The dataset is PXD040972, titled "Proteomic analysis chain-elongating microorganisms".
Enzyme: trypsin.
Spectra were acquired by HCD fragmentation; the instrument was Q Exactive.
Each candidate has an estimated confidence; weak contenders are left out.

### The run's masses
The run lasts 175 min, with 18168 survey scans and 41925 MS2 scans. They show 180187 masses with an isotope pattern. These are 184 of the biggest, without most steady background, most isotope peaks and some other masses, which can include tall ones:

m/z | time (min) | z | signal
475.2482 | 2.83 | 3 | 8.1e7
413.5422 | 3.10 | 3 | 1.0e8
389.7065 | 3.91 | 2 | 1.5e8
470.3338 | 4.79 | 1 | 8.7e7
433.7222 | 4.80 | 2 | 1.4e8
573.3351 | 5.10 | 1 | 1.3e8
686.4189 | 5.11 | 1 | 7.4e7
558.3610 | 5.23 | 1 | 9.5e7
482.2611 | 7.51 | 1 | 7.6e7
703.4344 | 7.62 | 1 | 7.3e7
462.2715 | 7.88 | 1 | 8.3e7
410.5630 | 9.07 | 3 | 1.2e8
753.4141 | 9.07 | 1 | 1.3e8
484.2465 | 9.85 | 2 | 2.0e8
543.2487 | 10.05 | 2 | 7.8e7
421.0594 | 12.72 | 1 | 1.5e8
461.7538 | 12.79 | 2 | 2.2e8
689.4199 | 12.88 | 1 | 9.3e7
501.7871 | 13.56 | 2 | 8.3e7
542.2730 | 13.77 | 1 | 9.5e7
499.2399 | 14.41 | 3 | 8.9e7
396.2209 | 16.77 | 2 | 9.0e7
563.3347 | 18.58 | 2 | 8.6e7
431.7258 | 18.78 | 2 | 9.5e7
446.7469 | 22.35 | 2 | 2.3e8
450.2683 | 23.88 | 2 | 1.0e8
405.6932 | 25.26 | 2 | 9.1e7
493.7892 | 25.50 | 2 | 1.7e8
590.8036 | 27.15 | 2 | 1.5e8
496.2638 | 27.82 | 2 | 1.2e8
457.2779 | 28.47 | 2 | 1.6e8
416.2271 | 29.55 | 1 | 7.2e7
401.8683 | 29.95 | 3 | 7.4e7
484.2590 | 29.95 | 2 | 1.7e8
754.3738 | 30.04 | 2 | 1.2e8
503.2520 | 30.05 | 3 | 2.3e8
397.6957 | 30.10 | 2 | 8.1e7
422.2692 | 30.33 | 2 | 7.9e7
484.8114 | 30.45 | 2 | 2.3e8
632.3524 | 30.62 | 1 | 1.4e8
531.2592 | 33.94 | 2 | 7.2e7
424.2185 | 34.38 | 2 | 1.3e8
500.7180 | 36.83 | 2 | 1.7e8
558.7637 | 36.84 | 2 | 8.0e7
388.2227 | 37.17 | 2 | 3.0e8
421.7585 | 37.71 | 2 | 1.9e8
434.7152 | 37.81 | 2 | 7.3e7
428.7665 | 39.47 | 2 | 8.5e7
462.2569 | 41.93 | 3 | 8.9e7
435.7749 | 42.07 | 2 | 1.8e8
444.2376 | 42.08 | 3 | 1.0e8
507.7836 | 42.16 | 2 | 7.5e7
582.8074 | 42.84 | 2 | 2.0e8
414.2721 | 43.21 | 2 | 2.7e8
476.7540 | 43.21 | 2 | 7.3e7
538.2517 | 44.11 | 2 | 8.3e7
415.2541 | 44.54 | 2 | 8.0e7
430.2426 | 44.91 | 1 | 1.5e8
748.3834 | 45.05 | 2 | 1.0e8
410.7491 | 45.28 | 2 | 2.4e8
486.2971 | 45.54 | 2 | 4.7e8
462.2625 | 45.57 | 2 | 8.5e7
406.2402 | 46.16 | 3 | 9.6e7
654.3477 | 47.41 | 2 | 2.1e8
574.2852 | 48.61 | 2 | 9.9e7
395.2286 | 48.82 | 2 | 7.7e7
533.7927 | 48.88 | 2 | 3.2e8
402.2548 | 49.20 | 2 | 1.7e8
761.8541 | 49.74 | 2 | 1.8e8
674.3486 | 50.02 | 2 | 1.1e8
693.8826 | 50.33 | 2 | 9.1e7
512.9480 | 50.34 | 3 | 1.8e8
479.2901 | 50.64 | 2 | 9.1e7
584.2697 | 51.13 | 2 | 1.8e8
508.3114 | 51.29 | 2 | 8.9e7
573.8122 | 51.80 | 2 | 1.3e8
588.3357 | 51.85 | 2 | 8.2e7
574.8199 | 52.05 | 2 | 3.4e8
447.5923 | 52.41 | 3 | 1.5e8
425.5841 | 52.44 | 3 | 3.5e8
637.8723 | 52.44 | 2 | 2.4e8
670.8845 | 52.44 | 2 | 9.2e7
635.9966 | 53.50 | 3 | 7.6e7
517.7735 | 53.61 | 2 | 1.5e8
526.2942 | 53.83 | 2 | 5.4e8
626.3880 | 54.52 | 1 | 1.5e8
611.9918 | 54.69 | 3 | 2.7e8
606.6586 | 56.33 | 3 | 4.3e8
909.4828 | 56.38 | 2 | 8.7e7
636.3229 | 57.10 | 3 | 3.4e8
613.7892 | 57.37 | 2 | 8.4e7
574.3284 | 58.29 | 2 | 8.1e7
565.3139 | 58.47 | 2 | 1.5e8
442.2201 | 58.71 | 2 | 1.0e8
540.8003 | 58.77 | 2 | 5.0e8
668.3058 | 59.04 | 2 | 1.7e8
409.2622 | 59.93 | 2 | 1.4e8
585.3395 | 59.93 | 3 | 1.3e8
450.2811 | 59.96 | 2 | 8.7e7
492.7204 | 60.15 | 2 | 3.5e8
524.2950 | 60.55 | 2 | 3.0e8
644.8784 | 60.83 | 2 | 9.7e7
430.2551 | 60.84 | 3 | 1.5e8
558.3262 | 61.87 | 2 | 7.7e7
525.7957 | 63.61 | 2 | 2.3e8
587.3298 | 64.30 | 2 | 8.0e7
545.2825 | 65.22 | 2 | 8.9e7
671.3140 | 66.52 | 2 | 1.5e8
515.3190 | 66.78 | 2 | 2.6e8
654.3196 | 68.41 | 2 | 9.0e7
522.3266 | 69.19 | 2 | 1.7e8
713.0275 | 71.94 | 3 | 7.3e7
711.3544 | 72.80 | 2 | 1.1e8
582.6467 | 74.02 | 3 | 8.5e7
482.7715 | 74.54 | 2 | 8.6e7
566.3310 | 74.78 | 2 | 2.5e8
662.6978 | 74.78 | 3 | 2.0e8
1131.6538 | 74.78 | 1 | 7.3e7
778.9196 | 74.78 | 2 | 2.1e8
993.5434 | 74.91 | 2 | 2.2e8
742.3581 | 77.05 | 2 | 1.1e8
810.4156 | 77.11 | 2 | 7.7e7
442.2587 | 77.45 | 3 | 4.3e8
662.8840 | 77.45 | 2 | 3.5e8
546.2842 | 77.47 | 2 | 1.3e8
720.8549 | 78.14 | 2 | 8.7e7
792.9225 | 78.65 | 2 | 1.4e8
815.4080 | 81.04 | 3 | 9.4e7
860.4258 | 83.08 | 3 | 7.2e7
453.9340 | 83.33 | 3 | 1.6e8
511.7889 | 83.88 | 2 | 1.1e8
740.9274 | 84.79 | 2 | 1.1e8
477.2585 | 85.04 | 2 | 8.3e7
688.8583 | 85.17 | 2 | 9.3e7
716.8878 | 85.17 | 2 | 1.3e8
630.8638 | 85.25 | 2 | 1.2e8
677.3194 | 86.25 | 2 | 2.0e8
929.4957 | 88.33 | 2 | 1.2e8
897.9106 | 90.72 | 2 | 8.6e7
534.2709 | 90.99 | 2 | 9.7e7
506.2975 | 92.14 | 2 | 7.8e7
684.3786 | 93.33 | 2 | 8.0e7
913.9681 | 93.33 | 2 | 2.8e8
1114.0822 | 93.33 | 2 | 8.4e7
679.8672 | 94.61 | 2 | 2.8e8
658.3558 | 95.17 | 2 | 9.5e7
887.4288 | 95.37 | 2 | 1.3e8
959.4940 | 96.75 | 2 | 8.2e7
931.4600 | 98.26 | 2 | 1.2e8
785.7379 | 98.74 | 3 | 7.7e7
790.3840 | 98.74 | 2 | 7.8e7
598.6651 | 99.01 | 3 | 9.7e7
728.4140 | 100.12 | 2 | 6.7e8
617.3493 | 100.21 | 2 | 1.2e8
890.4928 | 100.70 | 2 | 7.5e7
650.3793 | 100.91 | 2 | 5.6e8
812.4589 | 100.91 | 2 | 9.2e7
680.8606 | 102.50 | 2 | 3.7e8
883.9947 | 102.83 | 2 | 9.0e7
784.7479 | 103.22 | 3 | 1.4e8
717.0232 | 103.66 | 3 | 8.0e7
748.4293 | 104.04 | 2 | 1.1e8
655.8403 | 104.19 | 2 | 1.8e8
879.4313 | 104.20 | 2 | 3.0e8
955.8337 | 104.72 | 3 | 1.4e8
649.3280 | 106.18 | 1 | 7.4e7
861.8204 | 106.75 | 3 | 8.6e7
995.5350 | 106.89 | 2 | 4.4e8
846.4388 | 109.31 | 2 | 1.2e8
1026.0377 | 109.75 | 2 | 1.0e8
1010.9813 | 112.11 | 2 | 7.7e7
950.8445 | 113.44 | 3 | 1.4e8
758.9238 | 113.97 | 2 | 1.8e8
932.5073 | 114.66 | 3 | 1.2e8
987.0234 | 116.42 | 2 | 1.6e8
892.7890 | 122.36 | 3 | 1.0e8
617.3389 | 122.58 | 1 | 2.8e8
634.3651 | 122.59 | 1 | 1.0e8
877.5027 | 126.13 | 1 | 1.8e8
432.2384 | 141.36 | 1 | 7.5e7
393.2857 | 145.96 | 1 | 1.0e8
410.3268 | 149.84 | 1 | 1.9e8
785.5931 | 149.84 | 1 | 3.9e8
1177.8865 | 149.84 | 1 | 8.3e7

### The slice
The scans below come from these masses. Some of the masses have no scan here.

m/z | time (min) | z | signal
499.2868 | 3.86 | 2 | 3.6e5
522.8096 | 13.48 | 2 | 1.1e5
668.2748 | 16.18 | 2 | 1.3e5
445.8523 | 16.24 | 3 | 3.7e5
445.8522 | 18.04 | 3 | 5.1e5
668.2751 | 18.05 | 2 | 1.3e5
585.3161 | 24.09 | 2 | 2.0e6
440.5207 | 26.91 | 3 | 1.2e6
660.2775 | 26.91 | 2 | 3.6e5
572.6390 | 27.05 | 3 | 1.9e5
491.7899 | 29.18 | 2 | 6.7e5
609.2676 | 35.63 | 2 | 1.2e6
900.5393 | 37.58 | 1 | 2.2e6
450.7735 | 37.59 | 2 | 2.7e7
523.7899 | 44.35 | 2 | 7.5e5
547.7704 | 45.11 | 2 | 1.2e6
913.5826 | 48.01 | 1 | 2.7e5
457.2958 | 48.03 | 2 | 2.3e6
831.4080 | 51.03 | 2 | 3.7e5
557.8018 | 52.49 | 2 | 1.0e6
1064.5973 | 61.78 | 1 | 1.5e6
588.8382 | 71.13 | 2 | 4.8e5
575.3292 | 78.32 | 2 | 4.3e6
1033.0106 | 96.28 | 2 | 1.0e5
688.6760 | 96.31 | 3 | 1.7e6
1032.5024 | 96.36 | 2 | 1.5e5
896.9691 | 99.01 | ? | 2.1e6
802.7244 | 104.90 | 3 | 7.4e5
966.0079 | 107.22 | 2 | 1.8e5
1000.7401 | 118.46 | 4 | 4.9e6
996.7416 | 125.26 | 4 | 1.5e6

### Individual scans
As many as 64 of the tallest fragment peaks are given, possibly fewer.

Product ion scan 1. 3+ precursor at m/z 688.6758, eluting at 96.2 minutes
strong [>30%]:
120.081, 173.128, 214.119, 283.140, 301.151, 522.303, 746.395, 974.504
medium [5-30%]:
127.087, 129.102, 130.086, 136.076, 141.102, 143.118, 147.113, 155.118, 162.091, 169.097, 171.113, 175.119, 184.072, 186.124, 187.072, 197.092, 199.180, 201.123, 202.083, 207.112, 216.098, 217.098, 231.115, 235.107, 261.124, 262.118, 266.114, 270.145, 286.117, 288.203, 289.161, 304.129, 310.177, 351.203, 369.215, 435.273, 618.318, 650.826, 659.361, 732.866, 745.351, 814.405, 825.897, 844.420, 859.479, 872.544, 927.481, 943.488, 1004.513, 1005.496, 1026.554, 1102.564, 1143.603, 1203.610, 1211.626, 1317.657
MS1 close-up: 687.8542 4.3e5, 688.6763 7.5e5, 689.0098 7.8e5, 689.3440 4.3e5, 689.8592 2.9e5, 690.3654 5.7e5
Annotation: immonium F (120.08), internal IG-CO (143.12), internal IG (171.11), internal SI-CO (173.13), y1 (175.12), internal NS-H2O (184.07), a2 (186.12), internal GE (187.07), b2-NH3 (197.09), internal SI (201.12), internal NS (202.08), internal SF-CO (207.11), b2 (214.12), internal NT (216.10), internal SF-H2O (217.10), internal SF (235.11), internal FN (262.12), b3-H2O (283.14), y2 (288.20), b3 (301.15), y3 (435.27), y4 (522.30), y5 (659.36), y12 2+ (732.87), y6 (746.40), y14 2+ (825.90), y7 (859.48), y8 (974.50), y9 (1102.56), y10 (1203.61), y11 (1317.66)
Peptide candidates: {"VNSIGEFNTQDISHSFIR": "high, 99%"}

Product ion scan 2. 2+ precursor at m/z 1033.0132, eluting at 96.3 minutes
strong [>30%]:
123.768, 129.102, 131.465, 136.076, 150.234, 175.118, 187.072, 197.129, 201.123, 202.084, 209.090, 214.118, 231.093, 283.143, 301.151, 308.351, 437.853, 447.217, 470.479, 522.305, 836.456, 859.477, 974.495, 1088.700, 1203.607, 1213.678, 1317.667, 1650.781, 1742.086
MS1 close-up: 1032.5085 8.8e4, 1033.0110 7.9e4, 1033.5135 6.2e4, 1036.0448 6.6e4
Annotation: y1 (175.12), internal GE (187.07), internal SI (201.12), internal NS (202.08), b2 (214.12), b3-H2O (283.14), b3 (301.15), y4 (522.31), y7 (859.48), y8 (974.50), y10 (1203.61), y11 (1317.67), y14 (1650.78)
Peptide candidates: {"VNSIGEFNTQDISHSFIR as its M+1 isotope": "high, 99%"}

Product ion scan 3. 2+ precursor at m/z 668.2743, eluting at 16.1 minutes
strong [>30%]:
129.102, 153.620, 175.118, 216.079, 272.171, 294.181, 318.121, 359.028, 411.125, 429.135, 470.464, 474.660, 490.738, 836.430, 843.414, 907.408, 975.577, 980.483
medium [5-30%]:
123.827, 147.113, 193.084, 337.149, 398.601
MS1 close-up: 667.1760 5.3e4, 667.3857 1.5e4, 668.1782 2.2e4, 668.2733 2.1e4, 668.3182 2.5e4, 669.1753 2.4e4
Annotation: y1 (175.12), y2 (272.17), b3-H2O (411.13), b3 (429.14), y7-CH4SO (843.41), y7 (907.41)
Peptide candidates: {"C(+57.02)MHC(+57.02)INTM(+15.99)PR": "fairly high, 90%"}

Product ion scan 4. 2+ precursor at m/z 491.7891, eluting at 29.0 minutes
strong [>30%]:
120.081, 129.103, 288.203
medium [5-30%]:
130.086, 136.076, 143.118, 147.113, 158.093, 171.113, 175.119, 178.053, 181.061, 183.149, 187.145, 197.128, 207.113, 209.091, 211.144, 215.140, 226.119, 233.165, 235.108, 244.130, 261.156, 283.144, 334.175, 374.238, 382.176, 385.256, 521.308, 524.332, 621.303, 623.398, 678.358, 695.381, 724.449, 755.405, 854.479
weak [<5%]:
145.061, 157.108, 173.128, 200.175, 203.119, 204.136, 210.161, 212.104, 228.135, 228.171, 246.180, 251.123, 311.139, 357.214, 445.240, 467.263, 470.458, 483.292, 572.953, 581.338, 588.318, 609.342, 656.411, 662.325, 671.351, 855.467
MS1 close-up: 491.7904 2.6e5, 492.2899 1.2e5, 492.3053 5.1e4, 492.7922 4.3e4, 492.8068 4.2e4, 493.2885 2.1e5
Annotation: immonium F (120.08), y1-H2O (129.10), y1-NH3 (130.09), immonium Y (136.08), y1 (147.11), a2 (200.18), b2-H2O (210.16), b2-NH3 (211.14), b2 (228.17), y2-NH3 (244.13), y2 (261.16), y5-NH3 2+ (334.18), y3-NH3 (357.21), y3 (374.24), internal AYF (382.18), y4 (521.31), b5 (609.34), y6 (755.41), y7 (854.48)
Peptide candidates: {"KVAYFINK": "high, 99%"}

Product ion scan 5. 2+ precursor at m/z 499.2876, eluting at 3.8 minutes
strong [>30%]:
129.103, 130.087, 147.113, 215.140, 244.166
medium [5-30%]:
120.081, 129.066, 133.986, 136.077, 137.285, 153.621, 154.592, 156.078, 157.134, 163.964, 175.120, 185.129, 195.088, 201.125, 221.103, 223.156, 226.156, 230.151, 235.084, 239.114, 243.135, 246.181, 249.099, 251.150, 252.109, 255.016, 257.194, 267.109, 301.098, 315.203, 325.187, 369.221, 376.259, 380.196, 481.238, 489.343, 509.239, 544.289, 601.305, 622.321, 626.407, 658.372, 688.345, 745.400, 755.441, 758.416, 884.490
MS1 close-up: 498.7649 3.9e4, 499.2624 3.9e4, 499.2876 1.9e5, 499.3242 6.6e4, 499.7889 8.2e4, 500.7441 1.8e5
Annotation: y1-H2O (129.10), y1-NH3 (130.09), y1 (147.11), a2 (215.14), b2 (243.14), y6-H2O 2+ (369.22), y3 (376.26), internal EHL (380.20), y4 (489.34), b4 (509.24), b5 (622.32), y5 (626.41), y6 (755.44), y7 (884.49)
Peptide candidates: {"IEEHLTKK": "high, 99%"}

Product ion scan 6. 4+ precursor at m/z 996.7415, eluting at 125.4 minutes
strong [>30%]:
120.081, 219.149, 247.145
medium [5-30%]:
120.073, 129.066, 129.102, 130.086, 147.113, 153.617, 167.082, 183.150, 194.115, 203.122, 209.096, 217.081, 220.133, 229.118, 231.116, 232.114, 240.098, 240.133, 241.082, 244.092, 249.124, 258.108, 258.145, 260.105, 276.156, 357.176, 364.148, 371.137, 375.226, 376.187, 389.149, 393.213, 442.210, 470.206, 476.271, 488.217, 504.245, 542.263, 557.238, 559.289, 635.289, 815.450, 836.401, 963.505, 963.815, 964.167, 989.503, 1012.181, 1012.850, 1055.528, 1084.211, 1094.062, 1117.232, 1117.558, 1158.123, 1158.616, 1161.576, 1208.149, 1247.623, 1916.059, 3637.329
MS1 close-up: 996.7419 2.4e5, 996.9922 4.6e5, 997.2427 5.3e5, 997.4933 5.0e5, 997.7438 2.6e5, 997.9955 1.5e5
Annotation: immonium F (120.08), y1-H2O (129.10), y1-NH3 (130.09), y1 (147.11), internal MV-CO (203.12), internal SE (217.08), a2 (219.15), internal VE (229.12), internal MV (231.12), internal QM-CO (232.11), internal EQ-H2O (240.10), internal EN (244.09), b2 (247.15), internal FT (249.12), internal EQ (258.11), y2-H2O (258.15), internal QM (260.11), y2 (276.16), internal VEQ (357.18), internal SEF (364.15), internal EQM-H2O (371.14), y3 (375.23), b3 (376.19), internal EQM (389.15), y4 (476.27), internal VEQM (488.22), b4 (504.25), b5 (635.29), y7 (815.45), y26 3+ (1012.18), y28 3+ (1084.21), y19 2+ (1094.06), y29 3+ (1117.23), y29 3+ isotope (1117.56), y20 2+ (1158.12), y20 2+ isotope (1158.62)
Peptide candidates: {"FVEQMVSEFTENEVKPIAAEIDETERFPLETVEK": "fairly high, 90%"}

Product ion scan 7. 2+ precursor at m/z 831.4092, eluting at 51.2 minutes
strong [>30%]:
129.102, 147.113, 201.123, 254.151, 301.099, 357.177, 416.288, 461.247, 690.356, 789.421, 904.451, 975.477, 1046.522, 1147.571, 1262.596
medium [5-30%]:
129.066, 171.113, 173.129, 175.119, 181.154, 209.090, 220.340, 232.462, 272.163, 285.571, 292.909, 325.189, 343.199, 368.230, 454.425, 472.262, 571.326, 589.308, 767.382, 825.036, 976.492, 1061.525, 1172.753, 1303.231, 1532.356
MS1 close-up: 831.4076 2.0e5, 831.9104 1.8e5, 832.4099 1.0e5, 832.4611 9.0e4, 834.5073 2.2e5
Annotation: internal GA (129.07), internal LG (171.11), internal SL-CO (173.13), y1 (175.12), internal SL (201.12), b3-H2O (254.15), b3 (272.16), internal LGAD (357.18), y4 (461.25), y5 (589.31), y6 (690.36), y7 (789.42), y8 (904.45), y9 (975.48), y10 (1046.52), y11 (1147.57), y12 (1262.60)
Peptide candidates: {"ASLGADTAADVTQAQSR": "high, 99%"}

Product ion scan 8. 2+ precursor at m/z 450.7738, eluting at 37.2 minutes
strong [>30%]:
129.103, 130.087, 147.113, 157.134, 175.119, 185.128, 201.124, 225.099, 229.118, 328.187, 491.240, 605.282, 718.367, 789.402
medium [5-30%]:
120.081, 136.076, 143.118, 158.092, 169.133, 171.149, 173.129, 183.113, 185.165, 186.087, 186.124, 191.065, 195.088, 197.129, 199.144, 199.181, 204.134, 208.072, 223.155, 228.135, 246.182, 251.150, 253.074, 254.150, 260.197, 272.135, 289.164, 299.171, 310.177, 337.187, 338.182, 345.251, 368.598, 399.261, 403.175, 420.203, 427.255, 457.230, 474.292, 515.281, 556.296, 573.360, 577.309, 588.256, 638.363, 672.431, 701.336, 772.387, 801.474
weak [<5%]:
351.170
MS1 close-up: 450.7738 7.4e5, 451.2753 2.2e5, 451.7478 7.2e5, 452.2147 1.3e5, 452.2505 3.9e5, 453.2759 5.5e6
Annotation: y1-H2O (129.10), y1-NH3 (130.09), y1 (147.11), a2 (201.12), b2 (229.12), y2 (246.18), b3-H2O (310.18), b3 (328.19), y3 (345.25), a4 (399.26), b4 (427.26), y4 (474.29), b5 (556.30), y5 (573.36), y6 (672.43)
Peptide candidates: {"DIVVEVVK": "high, 99%"}

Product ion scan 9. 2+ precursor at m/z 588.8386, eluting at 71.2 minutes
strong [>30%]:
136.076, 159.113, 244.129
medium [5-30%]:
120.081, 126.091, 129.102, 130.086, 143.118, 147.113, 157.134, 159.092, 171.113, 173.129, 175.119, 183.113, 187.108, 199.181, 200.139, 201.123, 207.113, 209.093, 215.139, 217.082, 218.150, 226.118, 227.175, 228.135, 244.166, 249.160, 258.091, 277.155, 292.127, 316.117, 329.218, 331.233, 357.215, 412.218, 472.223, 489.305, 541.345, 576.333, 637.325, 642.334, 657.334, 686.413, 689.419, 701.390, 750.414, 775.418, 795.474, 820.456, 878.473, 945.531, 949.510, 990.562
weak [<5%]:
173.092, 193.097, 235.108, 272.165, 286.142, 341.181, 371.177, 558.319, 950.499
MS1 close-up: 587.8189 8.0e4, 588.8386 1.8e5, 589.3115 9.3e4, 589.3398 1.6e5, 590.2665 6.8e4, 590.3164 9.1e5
Annotation: y1-H2O (129.10), y1-NH3 (130.09), internal GI-CO (143.12), y1 (147.11), a2 (159.11), internal GI (171.11), b2 (187.11), y2-H2O (200.14), y2-NH3 (201.12), internal TI (215.14), y2 (218.15), b3-H2O (226.12), b3 (244.13), a4 (329.22), y3 (331.23), b4 (357.22), y5 (489.31), y6-H2O (558.32), y6 (576.33), y7 (689.42), y8 (820.46), y10 (990.56)
Peptide candidates: {"SVGIMLSGTIAK": "high, 99%"}

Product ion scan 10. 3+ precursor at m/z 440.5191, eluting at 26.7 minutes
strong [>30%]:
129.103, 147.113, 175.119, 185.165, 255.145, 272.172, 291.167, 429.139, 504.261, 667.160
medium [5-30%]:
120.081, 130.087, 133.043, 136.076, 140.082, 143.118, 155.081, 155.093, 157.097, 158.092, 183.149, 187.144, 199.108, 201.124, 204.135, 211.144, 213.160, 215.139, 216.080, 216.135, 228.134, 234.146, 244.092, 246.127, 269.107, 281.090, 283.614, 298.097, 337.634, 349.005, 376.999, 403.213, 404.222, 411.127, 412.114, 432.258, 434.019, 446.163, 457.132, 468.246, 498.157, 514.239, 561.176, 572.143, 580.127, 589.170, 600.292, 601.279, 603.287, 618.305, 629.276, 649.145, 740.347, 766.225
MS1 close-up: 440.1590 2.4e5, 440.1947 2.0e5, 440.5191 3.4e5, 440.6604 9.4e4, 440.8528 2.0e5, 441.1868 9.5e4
Against scan 3, this peptide measures about 16.00 Da lighter. The peaks in common include scan 3's b3, y1 and y2.
Annotation: a1 (133.04), y1-NH3 (158.09), y1 (175.12), y2-NH3 (255.15), y2 (272.17), y3 (403.21), b3-H2O (411.13), b3 (429.14), y4 (504.26), a4 (561.18), b4 (589.17), y5-H2O (600.29), y5-NH3 (601.28), y5 (618.31)
Peptide candidates: {"C(+57.02)MHC(+57.02)INTMPR": "high, 99%"}

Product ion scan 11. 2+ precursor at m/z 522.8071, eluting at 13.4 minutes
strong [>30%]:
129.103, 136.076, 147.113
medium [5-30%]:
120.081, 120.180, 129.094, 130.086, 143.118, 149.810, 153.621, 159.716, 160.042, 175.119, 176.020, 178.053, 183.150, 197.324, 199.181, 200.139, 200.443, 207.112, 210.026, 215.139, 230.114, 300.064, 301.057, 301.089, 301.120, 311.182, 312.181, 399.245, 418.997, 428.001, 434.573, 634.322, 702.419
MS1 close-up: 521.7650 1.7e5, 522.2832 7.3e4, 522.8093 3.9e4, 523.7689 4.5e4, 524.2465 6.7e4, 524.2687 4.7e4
Annotation: none
Peptide candidates: none found

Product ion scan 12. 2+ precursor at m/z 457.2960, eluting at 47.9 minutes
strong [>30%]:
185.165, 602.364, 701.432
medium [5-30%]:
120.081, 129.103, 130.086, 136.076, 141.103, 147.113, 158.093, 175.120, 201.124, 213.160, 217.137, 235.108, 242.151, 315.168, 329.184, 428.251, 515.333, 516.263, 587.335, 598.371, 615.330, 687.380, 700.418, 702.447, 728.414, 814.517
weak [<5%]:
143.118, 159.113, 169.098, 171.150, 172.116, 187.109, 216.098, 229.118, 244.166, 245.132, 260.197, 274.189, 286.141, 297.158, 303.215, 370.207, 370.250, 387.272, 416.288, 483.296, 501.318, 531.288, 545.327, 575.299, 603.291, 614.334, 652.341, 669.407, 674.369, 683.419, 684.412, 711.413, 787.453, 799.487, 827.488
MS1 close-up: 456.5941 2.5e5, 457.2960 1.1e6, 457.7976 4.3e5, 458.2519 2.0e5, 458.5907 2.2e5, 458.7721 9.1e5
Annotation: y1-NH3 (158.09), internal VS-CO (159.11), internal VS-H2O (169.10), y1 (175.12), a2 (185.17), internal VS (187.11), b2 (213.16), internal SQ (216.10), internal QL (242.15), y2 (274.19), internal VSQ-H2O (297.16), internal VSQ (315.17), internal SQL (329.18), y3-NH3 (370.25), y3 (387.27), internal IVSQ (428.25), y4 (515.33), y5 (602.36), y6-H2O (683.42), y6-NH3 (684.41), y6 (701.43), y7 (814.52)
Peptide candidates: {"VIVSQLVR": "high, 99%"}

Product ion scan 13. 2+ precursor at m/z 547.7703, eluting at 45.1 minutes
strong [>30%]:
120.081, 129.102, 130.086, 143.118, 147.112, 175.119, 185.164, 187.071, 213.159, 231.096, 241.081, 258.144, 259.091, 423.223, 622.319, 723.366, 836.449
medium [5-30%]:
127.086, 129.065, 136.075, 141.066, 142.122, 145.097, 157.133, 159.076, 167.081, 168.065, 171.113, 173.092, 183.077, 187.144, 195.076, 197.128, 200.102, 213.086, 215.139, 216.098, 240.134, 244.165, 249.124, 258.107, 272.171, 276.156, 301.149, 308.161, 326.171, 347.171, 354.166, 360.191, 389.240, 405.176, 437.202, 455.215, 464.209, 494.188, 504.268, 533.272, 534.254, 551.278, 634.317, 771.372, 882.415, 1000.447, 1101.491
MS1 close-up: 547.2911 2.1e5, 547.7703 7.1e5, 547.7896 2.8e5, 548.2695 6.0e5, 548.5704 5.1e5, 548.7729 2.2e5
Annotation: immonium F (120.08), y1-H2O (129.10), y1-NH3 (130.09), y1 (147.11), a2 (231.10), b2-H2O (241.08), y2-H2O (258.14), b2 (259.09), y2 (276.16), internal TAQ (301.15), internal AQF (347.17), b3-H2O (354.17), internal QFE (405.18), y3 (423.22), b4-H2O (455.22), y4-H2O (533.27), y4-NH3 (534.25), y4 (551.28), y5 (622.32), y6 (723.37), y7 (836.45)
Peptide candidates: {"EELTAQFEK": "high, 99%"}

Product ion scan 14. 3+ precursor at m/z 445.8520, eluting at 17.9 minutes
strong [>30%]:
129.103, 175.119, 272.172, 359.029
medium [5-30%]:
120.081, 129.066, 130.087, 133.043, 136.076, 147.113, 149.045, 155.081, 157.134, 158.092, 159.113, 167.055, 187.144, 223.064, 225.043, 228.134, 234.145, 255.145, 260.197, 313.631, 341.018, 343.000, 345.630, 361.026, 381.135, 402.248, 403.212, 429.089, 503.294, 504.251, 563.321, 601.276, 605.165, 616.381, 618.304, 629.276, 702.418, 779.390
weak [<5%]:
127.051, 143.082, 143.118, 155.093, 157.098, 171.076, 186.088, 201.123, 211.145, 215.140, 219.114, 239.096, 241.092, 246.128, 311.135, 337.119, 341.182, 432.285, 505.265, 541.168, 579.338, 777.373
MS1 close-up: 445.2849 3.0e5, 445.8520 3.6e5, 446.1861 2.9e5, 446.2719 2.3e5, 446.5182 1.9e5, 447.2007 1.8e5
Relative to scan 10, the neutral mass is about 16.00 Da heavier. Shared peaks include that scan's y1, y2, y3 and y5. Moved by the same mass: scan 10's b4 to 605.17.
Annotation: a1 (133.04), y1-NH3 (158.09), y1 (175.12), y2-NH3 (255.15), y2 (272.17), b3-CH4SO (381.14), y3 (403.21), b4-CH4SO (541.17), y5-NH3 (601.28), b4 (605.17), y5 (618.30)
Peptide candidates: {"C(+57.02)M(+15.99)HC(+57.02)INTMPR": "high, 98%"}

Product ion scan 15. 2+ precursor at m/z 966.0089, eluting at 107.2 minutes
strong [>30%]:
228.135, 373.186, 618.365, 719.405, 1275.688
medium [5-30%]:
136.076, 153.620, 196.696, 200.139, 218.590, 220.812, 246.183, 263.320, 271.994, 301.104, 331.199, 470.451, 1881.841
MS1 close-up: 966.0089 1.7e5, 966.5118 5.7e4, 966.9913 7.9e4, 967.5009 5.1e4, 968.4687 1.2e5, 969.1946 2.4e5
Annotation: a2 (200.14), b2 (228.14), y2 (246.18), internal PFQ (373.19), y5 (618.37), y6 (719.41), y11 (1275.69)
Peptide candidates: {"LNEEGINTDILTPFQVK": "fairly high, 90%"}

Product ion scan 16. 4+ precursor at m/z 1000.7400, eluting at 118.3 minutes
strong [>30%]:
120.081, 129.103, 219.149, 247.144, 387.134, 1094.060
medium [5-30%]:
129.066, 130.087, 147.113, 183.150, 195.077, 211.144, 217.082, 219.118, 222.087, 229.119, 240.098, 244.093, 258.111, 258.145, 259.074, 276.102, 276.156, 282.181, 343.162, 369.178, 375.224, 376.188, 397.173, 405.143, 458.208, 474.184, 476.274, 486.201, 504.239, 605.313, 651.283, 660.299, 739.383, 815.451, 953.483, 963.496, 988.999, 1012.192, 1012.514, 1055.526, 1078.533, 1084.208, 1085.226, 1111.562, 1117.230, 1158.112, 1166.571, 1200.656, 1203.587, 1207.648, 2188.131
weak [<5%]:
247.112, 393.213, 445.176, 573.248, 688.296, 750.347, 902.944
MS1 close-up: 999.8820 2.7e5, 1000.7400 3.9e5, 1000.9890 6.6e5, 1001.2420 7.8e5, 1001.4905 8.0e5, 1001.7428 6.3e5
Relative to scan 6, this peptide measures about 15.99 Da heavier. The peaks in common include that scan's y2, y3, y4, y7, y19 2+, y20 2+, y28 3+ and y29 3+. Shifted by that mass: scan 6's b5 to 651.28.
Annotation: immonium F (120.08), y1-H2O (129.10), y1-NH3 (130.09), y1 (147.11), internal PI-CO (183.15), internal PI (211.14), internal SE (217.08), internal M(+15.99)V-CO (219.12), a2 (219.15), internal VE (229.12), internal EQ-H2O (240.10), internal EN (244.09), internal M(+15.99)V (247.11), b2 (247.14), internal EQ (258.11), y2-H2O (258.15), internal QM(+15.99) (276.10), y2 (276.16), internal PIA (282.18), internal NEV (343.16), y3 (375.22), b3 (376.19), internal EQM(+15.99)-H2O (387.13), internal EQM(+15.99) (405.14), internal TENE (474.18), y4 (476.27), y5 (605.31), b5 (651.28), y12 2+ (739.38), b6 (750.35), y7 (815.45), y16 2+ (953.48), y17 2+ (989.00), y28 3+ (1084.21), y19 2+ (1094.06), y29 3+ (1117.23), y20 2+ (1158.11), y21 2+ (1207.65)
Peptide candidates: {"FVEQM(+15.99)VSEFTENEVKPIAAEIDETERFPLETVEK": "high, 99%"}

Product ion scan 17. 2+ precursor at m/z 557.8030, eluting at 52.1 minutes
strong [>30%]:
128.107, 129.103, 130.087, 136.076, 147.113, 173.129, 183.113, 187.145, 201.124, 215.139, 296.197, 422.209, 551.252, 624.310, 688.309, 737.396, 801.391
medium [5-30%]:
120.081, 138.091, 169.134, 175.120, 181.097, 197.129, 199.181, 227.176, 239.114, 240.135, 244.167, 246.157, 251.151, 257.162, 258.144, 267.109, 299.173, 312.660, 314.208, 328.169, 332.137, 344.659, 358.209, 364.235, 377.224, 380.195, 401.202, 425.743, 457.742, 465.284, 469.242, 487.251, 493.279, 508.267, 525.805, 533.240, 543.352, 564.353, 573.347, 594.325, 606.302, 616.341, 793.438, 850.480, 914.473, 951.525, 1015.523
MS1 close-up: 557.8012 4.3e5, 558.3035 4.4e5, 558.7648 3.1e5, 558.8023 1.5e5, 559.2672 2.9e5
Annotation: y1-H2O (129.10), y1-NH3 (130.09), y1 (147.11), a2 (173.13), b2-H2O (183.11), internal TL-CO (187.15), internal TL-H2O (197.13), internal LL-CO (199.18), b2 (201.12), internal TL (215.14), internal LL (227.18), internal HE-CO (239.11), internal LH (251.15), y2-H2O (257.16), y2-NH3 (258.14), internal HE (267.11), b3-H2O (296.20), y5-CH4SO 2+ (312.66), b3 (314.21), y5 2+ (344.66), y3-CH4SO (358.21), internal LLH (364.24), internal LHE (380.20), y6 2+ (401.20), y3 (422.21), y7-CH4SO 2+ (425.74), y7 2+ (457.74), internal TLLH (465.28), y4-CH4SO (487.25), internal LLHE (493.28), y8 2+ (508.27), prec-CH4SO 2+ (525.81), y4-H2O (533.24), y4 (551.25), b5 (564.35), y5-CH4SO (624.31), y5 (688.31), y6-CH4SO (737.40), y6 (801.39), y7-CH4SO (850.48), y7 (914.47), y8-CH4SO (951.53), y8 (1015.52)
Peptide candidates: {"VTLLHEM(+15.99)QK": "fairly high, 90%"}

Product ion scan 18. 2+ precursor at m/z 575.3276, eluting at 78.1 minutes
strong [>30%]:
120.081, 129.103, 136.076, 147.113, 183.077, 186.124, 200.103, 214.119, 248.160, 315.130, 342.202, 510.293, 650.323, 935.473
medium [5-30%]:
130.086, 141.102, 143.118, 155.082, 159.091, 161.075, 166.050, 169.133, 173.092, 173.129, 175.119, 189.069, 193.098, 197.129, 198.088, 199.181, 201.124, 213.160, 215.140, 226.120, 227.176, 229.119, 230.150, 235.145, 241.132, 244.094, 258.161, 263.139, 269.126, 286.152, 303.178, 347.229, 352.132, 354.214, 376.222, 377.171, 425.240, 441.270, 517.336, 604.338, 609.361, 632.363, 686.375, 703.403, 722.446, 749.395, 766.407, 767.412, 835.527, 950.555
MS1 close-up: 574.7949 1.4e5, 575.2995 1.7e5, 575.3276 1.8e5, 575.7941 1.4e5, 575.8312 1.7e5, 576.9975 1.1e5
Annotation: y1-H2O (129.10), y1-NH3 (130.09), immonium Y (136.08), y1 (147.11), b2-NH3 (183.08), b2 (200.10), y2-H2O (230.15), y2 (248.16), b3 (315.13), internal DLL (342.20), y3 (347.23), internal LVY (376.22), internal DLLV (441.27), y4 (510.29), y5 (609.36), y6 (722.45), y7 (835.53), y8 (950.56)
Peptide candidates: {"AQDLLVYVTK": "high, 99%"}

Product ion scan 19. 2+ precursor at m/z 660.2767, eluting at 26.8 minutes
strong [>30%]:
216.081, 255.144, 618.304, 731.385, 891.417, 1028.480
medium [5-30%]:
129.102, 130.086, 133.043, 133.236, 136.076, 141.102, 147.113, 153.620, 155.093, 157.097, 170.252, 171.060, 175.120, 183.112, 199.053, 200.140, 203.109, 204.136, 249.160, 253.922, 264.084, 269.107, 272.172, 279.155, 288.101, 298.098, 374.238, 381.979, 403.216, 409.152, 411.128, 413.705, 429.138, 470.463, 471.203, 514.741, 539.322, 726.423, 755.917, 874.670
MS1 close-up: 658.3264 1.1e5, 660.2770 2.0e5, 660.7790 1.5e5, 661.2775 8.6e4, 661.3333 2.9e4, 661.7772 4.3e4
Same neutral mass as scan 10, in a different charge state and at about the same time. Shared peaks include scan 10's b3, y1, y2, y3 and y5.
Annotation: a1 (133.04), y1 (175.12), y2-NH3 (255.14), a2 (264.08), internal MH (269.11), y2 (272.17), internal HC(+57.02) (298.10), y3 (403.22), b3-H2O (411.13), b3 (429.14), y8 2+ (514.74), y5 (618.30), y6 (731.39), y7 (891.42), y8 (1028.48)
Peptide candidates: {"C(+57.02)MHC(+57.02)INTMPR": "high, 99%"}

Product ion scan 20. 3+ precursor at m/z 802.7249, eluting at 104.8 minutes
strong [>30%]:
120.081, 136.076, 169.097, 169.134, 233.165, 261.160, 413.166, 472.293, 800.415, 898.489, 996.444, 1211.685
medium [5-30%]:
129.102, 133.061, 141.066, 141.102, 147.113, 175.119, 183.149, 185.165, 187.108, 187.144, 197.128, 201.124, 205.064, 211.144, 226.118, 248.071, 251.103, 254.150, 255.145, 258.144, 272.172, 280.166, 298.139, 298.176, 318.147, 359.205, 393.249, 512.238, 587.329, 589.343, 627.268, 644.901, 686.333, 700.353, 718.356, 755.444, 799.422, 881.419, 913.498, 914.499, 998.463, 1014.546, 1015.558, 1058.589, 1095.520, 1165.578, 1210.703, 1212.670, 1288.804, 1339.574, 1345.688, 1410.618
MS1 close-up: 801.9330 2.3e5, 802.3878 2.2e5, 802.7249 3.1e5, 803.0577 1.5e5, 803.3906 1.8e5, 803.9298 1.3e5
Annotation: immonium Y (136.08), y1 (175.12), b2-H2O (226.12), y2-NH3 (255.15), y2 (272.17), internal LSP-H2O (280.17), internal PAE (298.14), internal LSP (298.18), y3 (359.21), internal PAED (413.17), y4 (472.29), internal PAEDV (512.24), internal PAEDVD (627.27), b6 (700.35), y6 (718.36), b7 (799.42), y7 (881.42), b8 (898.49), y8 (996.44), y9 (1095.52), y11 (1339.57), y12 (1410.62)
Peptide candidates: {"DKEDVIVVPAEDVDYMDLSPR as its M+1 isotope": "high, 99%"}

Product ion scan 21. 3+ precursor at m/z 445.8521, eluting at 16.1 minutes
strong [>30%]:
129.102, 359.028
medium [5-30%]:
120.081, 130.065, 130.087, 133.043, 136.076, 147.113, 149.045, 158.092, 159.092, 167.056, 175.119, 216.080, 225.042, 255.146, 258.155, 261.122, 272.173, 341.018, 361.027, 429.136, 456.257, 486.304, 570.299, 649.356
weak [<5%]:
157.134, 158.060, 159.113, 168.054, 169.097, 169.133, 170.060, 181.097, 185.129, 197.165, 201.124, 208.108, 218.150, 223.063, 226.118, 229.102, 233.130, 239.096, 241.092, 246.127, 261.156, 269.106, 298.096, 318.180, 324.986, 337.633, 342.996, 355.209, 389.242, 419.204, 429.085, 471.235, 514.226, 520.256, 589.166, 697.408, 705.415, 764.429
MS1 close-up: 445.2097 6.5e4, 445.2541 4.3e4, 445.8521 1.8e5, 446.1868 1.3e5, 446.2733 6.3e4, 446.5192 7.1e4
The same neutral mass as scan 3, at another charge and at about the same time. Shared peaks include that scan's b3, y1 and y2.
Annotation: a1 (133.04), y1-NH3 (158.09), y1 (175.12), y2-NH3 (255.15), y2 (272.17), y3-CH4SO (355.21), y3 (419.20), b3 (429.14), y4-CH4SO (456.26), y8-NH3 2+ (514.23), y4 (520.26), y5-CH4SO (570.30), b4 (589.17)
Peptide candidates: {"C(+57.02)MHC(+57.02)INTM(+15.99)PR": "fairly high, 90%"}

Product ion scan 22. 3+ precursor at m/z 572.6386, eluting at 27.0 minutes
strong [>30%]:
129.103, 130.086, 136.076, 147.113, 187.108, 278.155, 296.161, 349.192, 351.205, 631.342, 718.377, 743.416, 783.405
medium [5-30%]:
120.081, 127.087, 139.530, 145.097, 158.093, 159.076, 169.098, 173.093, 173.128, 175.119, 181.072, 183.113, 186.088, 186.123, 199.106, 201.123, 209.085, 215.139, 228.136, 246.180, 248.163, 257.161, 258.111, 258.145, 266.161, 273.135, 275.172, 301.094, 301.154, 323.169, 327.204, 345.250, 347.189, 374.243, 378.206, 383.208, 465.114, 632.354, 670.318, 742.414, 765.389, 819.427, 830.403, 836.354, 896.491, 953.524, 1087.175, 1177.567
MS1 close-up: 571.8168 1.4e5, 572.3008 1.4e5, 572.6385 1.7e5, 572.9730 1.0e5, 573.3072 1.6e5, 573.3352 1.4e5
Annotation: y1-H2O (129.10), y1-NH3 (130.09), y1 (147.11), y2-H2O (257.16), internal GAE (258.11), y2-NH3 (258.15), b2 (266.16), y2 (275.17), y3 (374.24), y6 (631.34), b6 (670.32), y7 (718.38), b7-H2O (765.39), b7 (783.41), y8 (819.43), b8 (896.49)
Peptide candidates: {"KHTESSILTSGAEVQK as its M+1 isotope": "high, 99%"}

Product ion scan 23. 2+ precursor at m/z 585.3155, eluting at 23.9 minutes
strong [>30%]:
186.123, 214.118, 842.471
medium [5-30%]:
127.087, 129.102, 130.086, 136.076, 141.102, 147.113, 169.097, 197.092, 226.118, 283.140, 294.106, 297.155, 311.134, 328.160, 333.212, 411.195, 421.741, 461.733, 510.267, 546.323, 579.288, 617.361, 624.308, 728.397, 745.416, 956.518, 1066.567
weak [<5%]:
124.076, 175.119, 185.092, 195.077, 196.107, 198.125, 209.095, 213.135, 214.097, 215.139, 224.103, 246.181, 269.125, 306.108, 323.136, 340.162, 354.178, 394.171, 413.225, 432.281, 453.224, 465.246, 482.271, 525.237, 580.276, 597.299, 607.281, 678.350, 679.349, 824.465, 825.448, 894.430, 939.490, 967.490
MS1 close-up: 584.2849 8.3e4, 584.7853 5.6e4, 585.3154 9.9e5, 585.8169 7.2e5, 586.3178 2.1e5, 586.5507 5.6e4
Annotation: y1-H2O (129.10), y1-NH3 (130.09), y1 (147.11), a2 (186.12), b2-H2O (196.11), b2-NH3 (197.09), internal PQ-CO (198.13), b2 (214.12), internal PQ (226.12), y2 (246.18), internal PQA (297.16), b3-NH3 (311.13), b3 (328.16), y3 (333.21), internal NPQ (340.16), internal NPQA (411.20), y8-NH3 2+ (413.23), y8 2+ (421.74), y4 (432.28), internal PQANV (510.27), y5 (546.32), internal PQANVS (597.30), b6-NH3 (607.28), y6 (617.36), b6 (624.31), y7-NH3 (728.40), y7 (745.42), y8-H2O (824.47), y8-NH3 (825.45), y8 (842.47), y9-NH3 (939.49), y9 (956.52)
Peptide candidates: {"NVNPQANVSVK": "high, 99%"}

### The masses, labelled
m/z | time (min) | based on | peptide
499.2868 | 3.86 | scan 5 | IEEHLTKK
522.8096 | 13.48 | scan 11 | unknown
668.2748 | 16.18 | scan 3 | C(+57.02)MHC(+57.02)INTM(+15.99)PR
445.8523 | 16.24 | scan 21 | C(+57.02)MHC(+57.02)INTM(+15.99)PR
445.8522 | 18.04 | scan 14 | C(+57.02)M(+15.99)HC(+57.02)INTMPR
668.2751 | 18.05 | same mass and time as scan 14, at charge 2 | C(+57.02)M(+15.99)HC(+57.02)INTMPR
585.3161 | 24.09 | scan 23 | NVNPQANVSVK
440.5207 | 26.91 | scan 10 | C(+57.02)MHC(+57.02)INTMPR
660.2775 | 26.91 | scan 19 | C(+57.02)MHC(+57.02)INTMPR
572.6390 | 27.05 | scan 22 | KHTESSILTSGAEVQK as its M+1 isotope
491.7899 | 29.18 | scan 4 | KVAYFINK
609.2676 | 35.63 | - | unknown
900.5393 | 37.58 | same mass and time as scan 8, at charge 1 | DIVVEVVK
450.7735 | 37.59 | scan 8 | DIVVEVVK
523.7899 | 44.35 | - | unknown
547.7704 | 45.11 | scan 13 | EELTAQFEK
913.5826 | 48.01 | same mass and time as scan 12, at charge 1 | VIVSQLVR
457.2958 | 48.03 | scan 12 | VIVSQLVR
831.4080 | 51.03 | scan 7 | ASLGADTAADVTQAQSR
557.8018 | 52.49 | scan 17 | VTLLHEM(+15.99)QK
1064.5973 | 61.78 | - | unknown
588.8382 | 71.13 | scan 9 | SVGIMLSGTIAK
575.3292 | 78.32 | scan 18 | AQDLLVYVTK
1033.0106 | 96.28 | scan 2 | VNSIGEFNTQDISHSFIR as its M+1 isotope
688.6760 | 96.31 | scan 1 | VNSIGEFNTQDISHSFIR
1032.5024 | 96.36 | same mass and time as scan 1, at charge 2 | VNSIGEFNTQDISHSFIR
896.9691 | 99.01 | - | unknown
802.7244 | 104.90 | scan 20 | DKEDVIVVPAEDVDYMDLSPR as its M+1 isotope
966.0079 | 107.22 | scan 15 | LNEEGINTDILTPFQVK
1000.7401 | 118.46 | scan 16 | FVEQM(+15.99)VSEFTENEVKPIAAEIDETERFPLETVEK
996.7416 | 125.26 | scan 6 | FVEQMVSEFTENEVKPIAAEIDETERFPLETVEK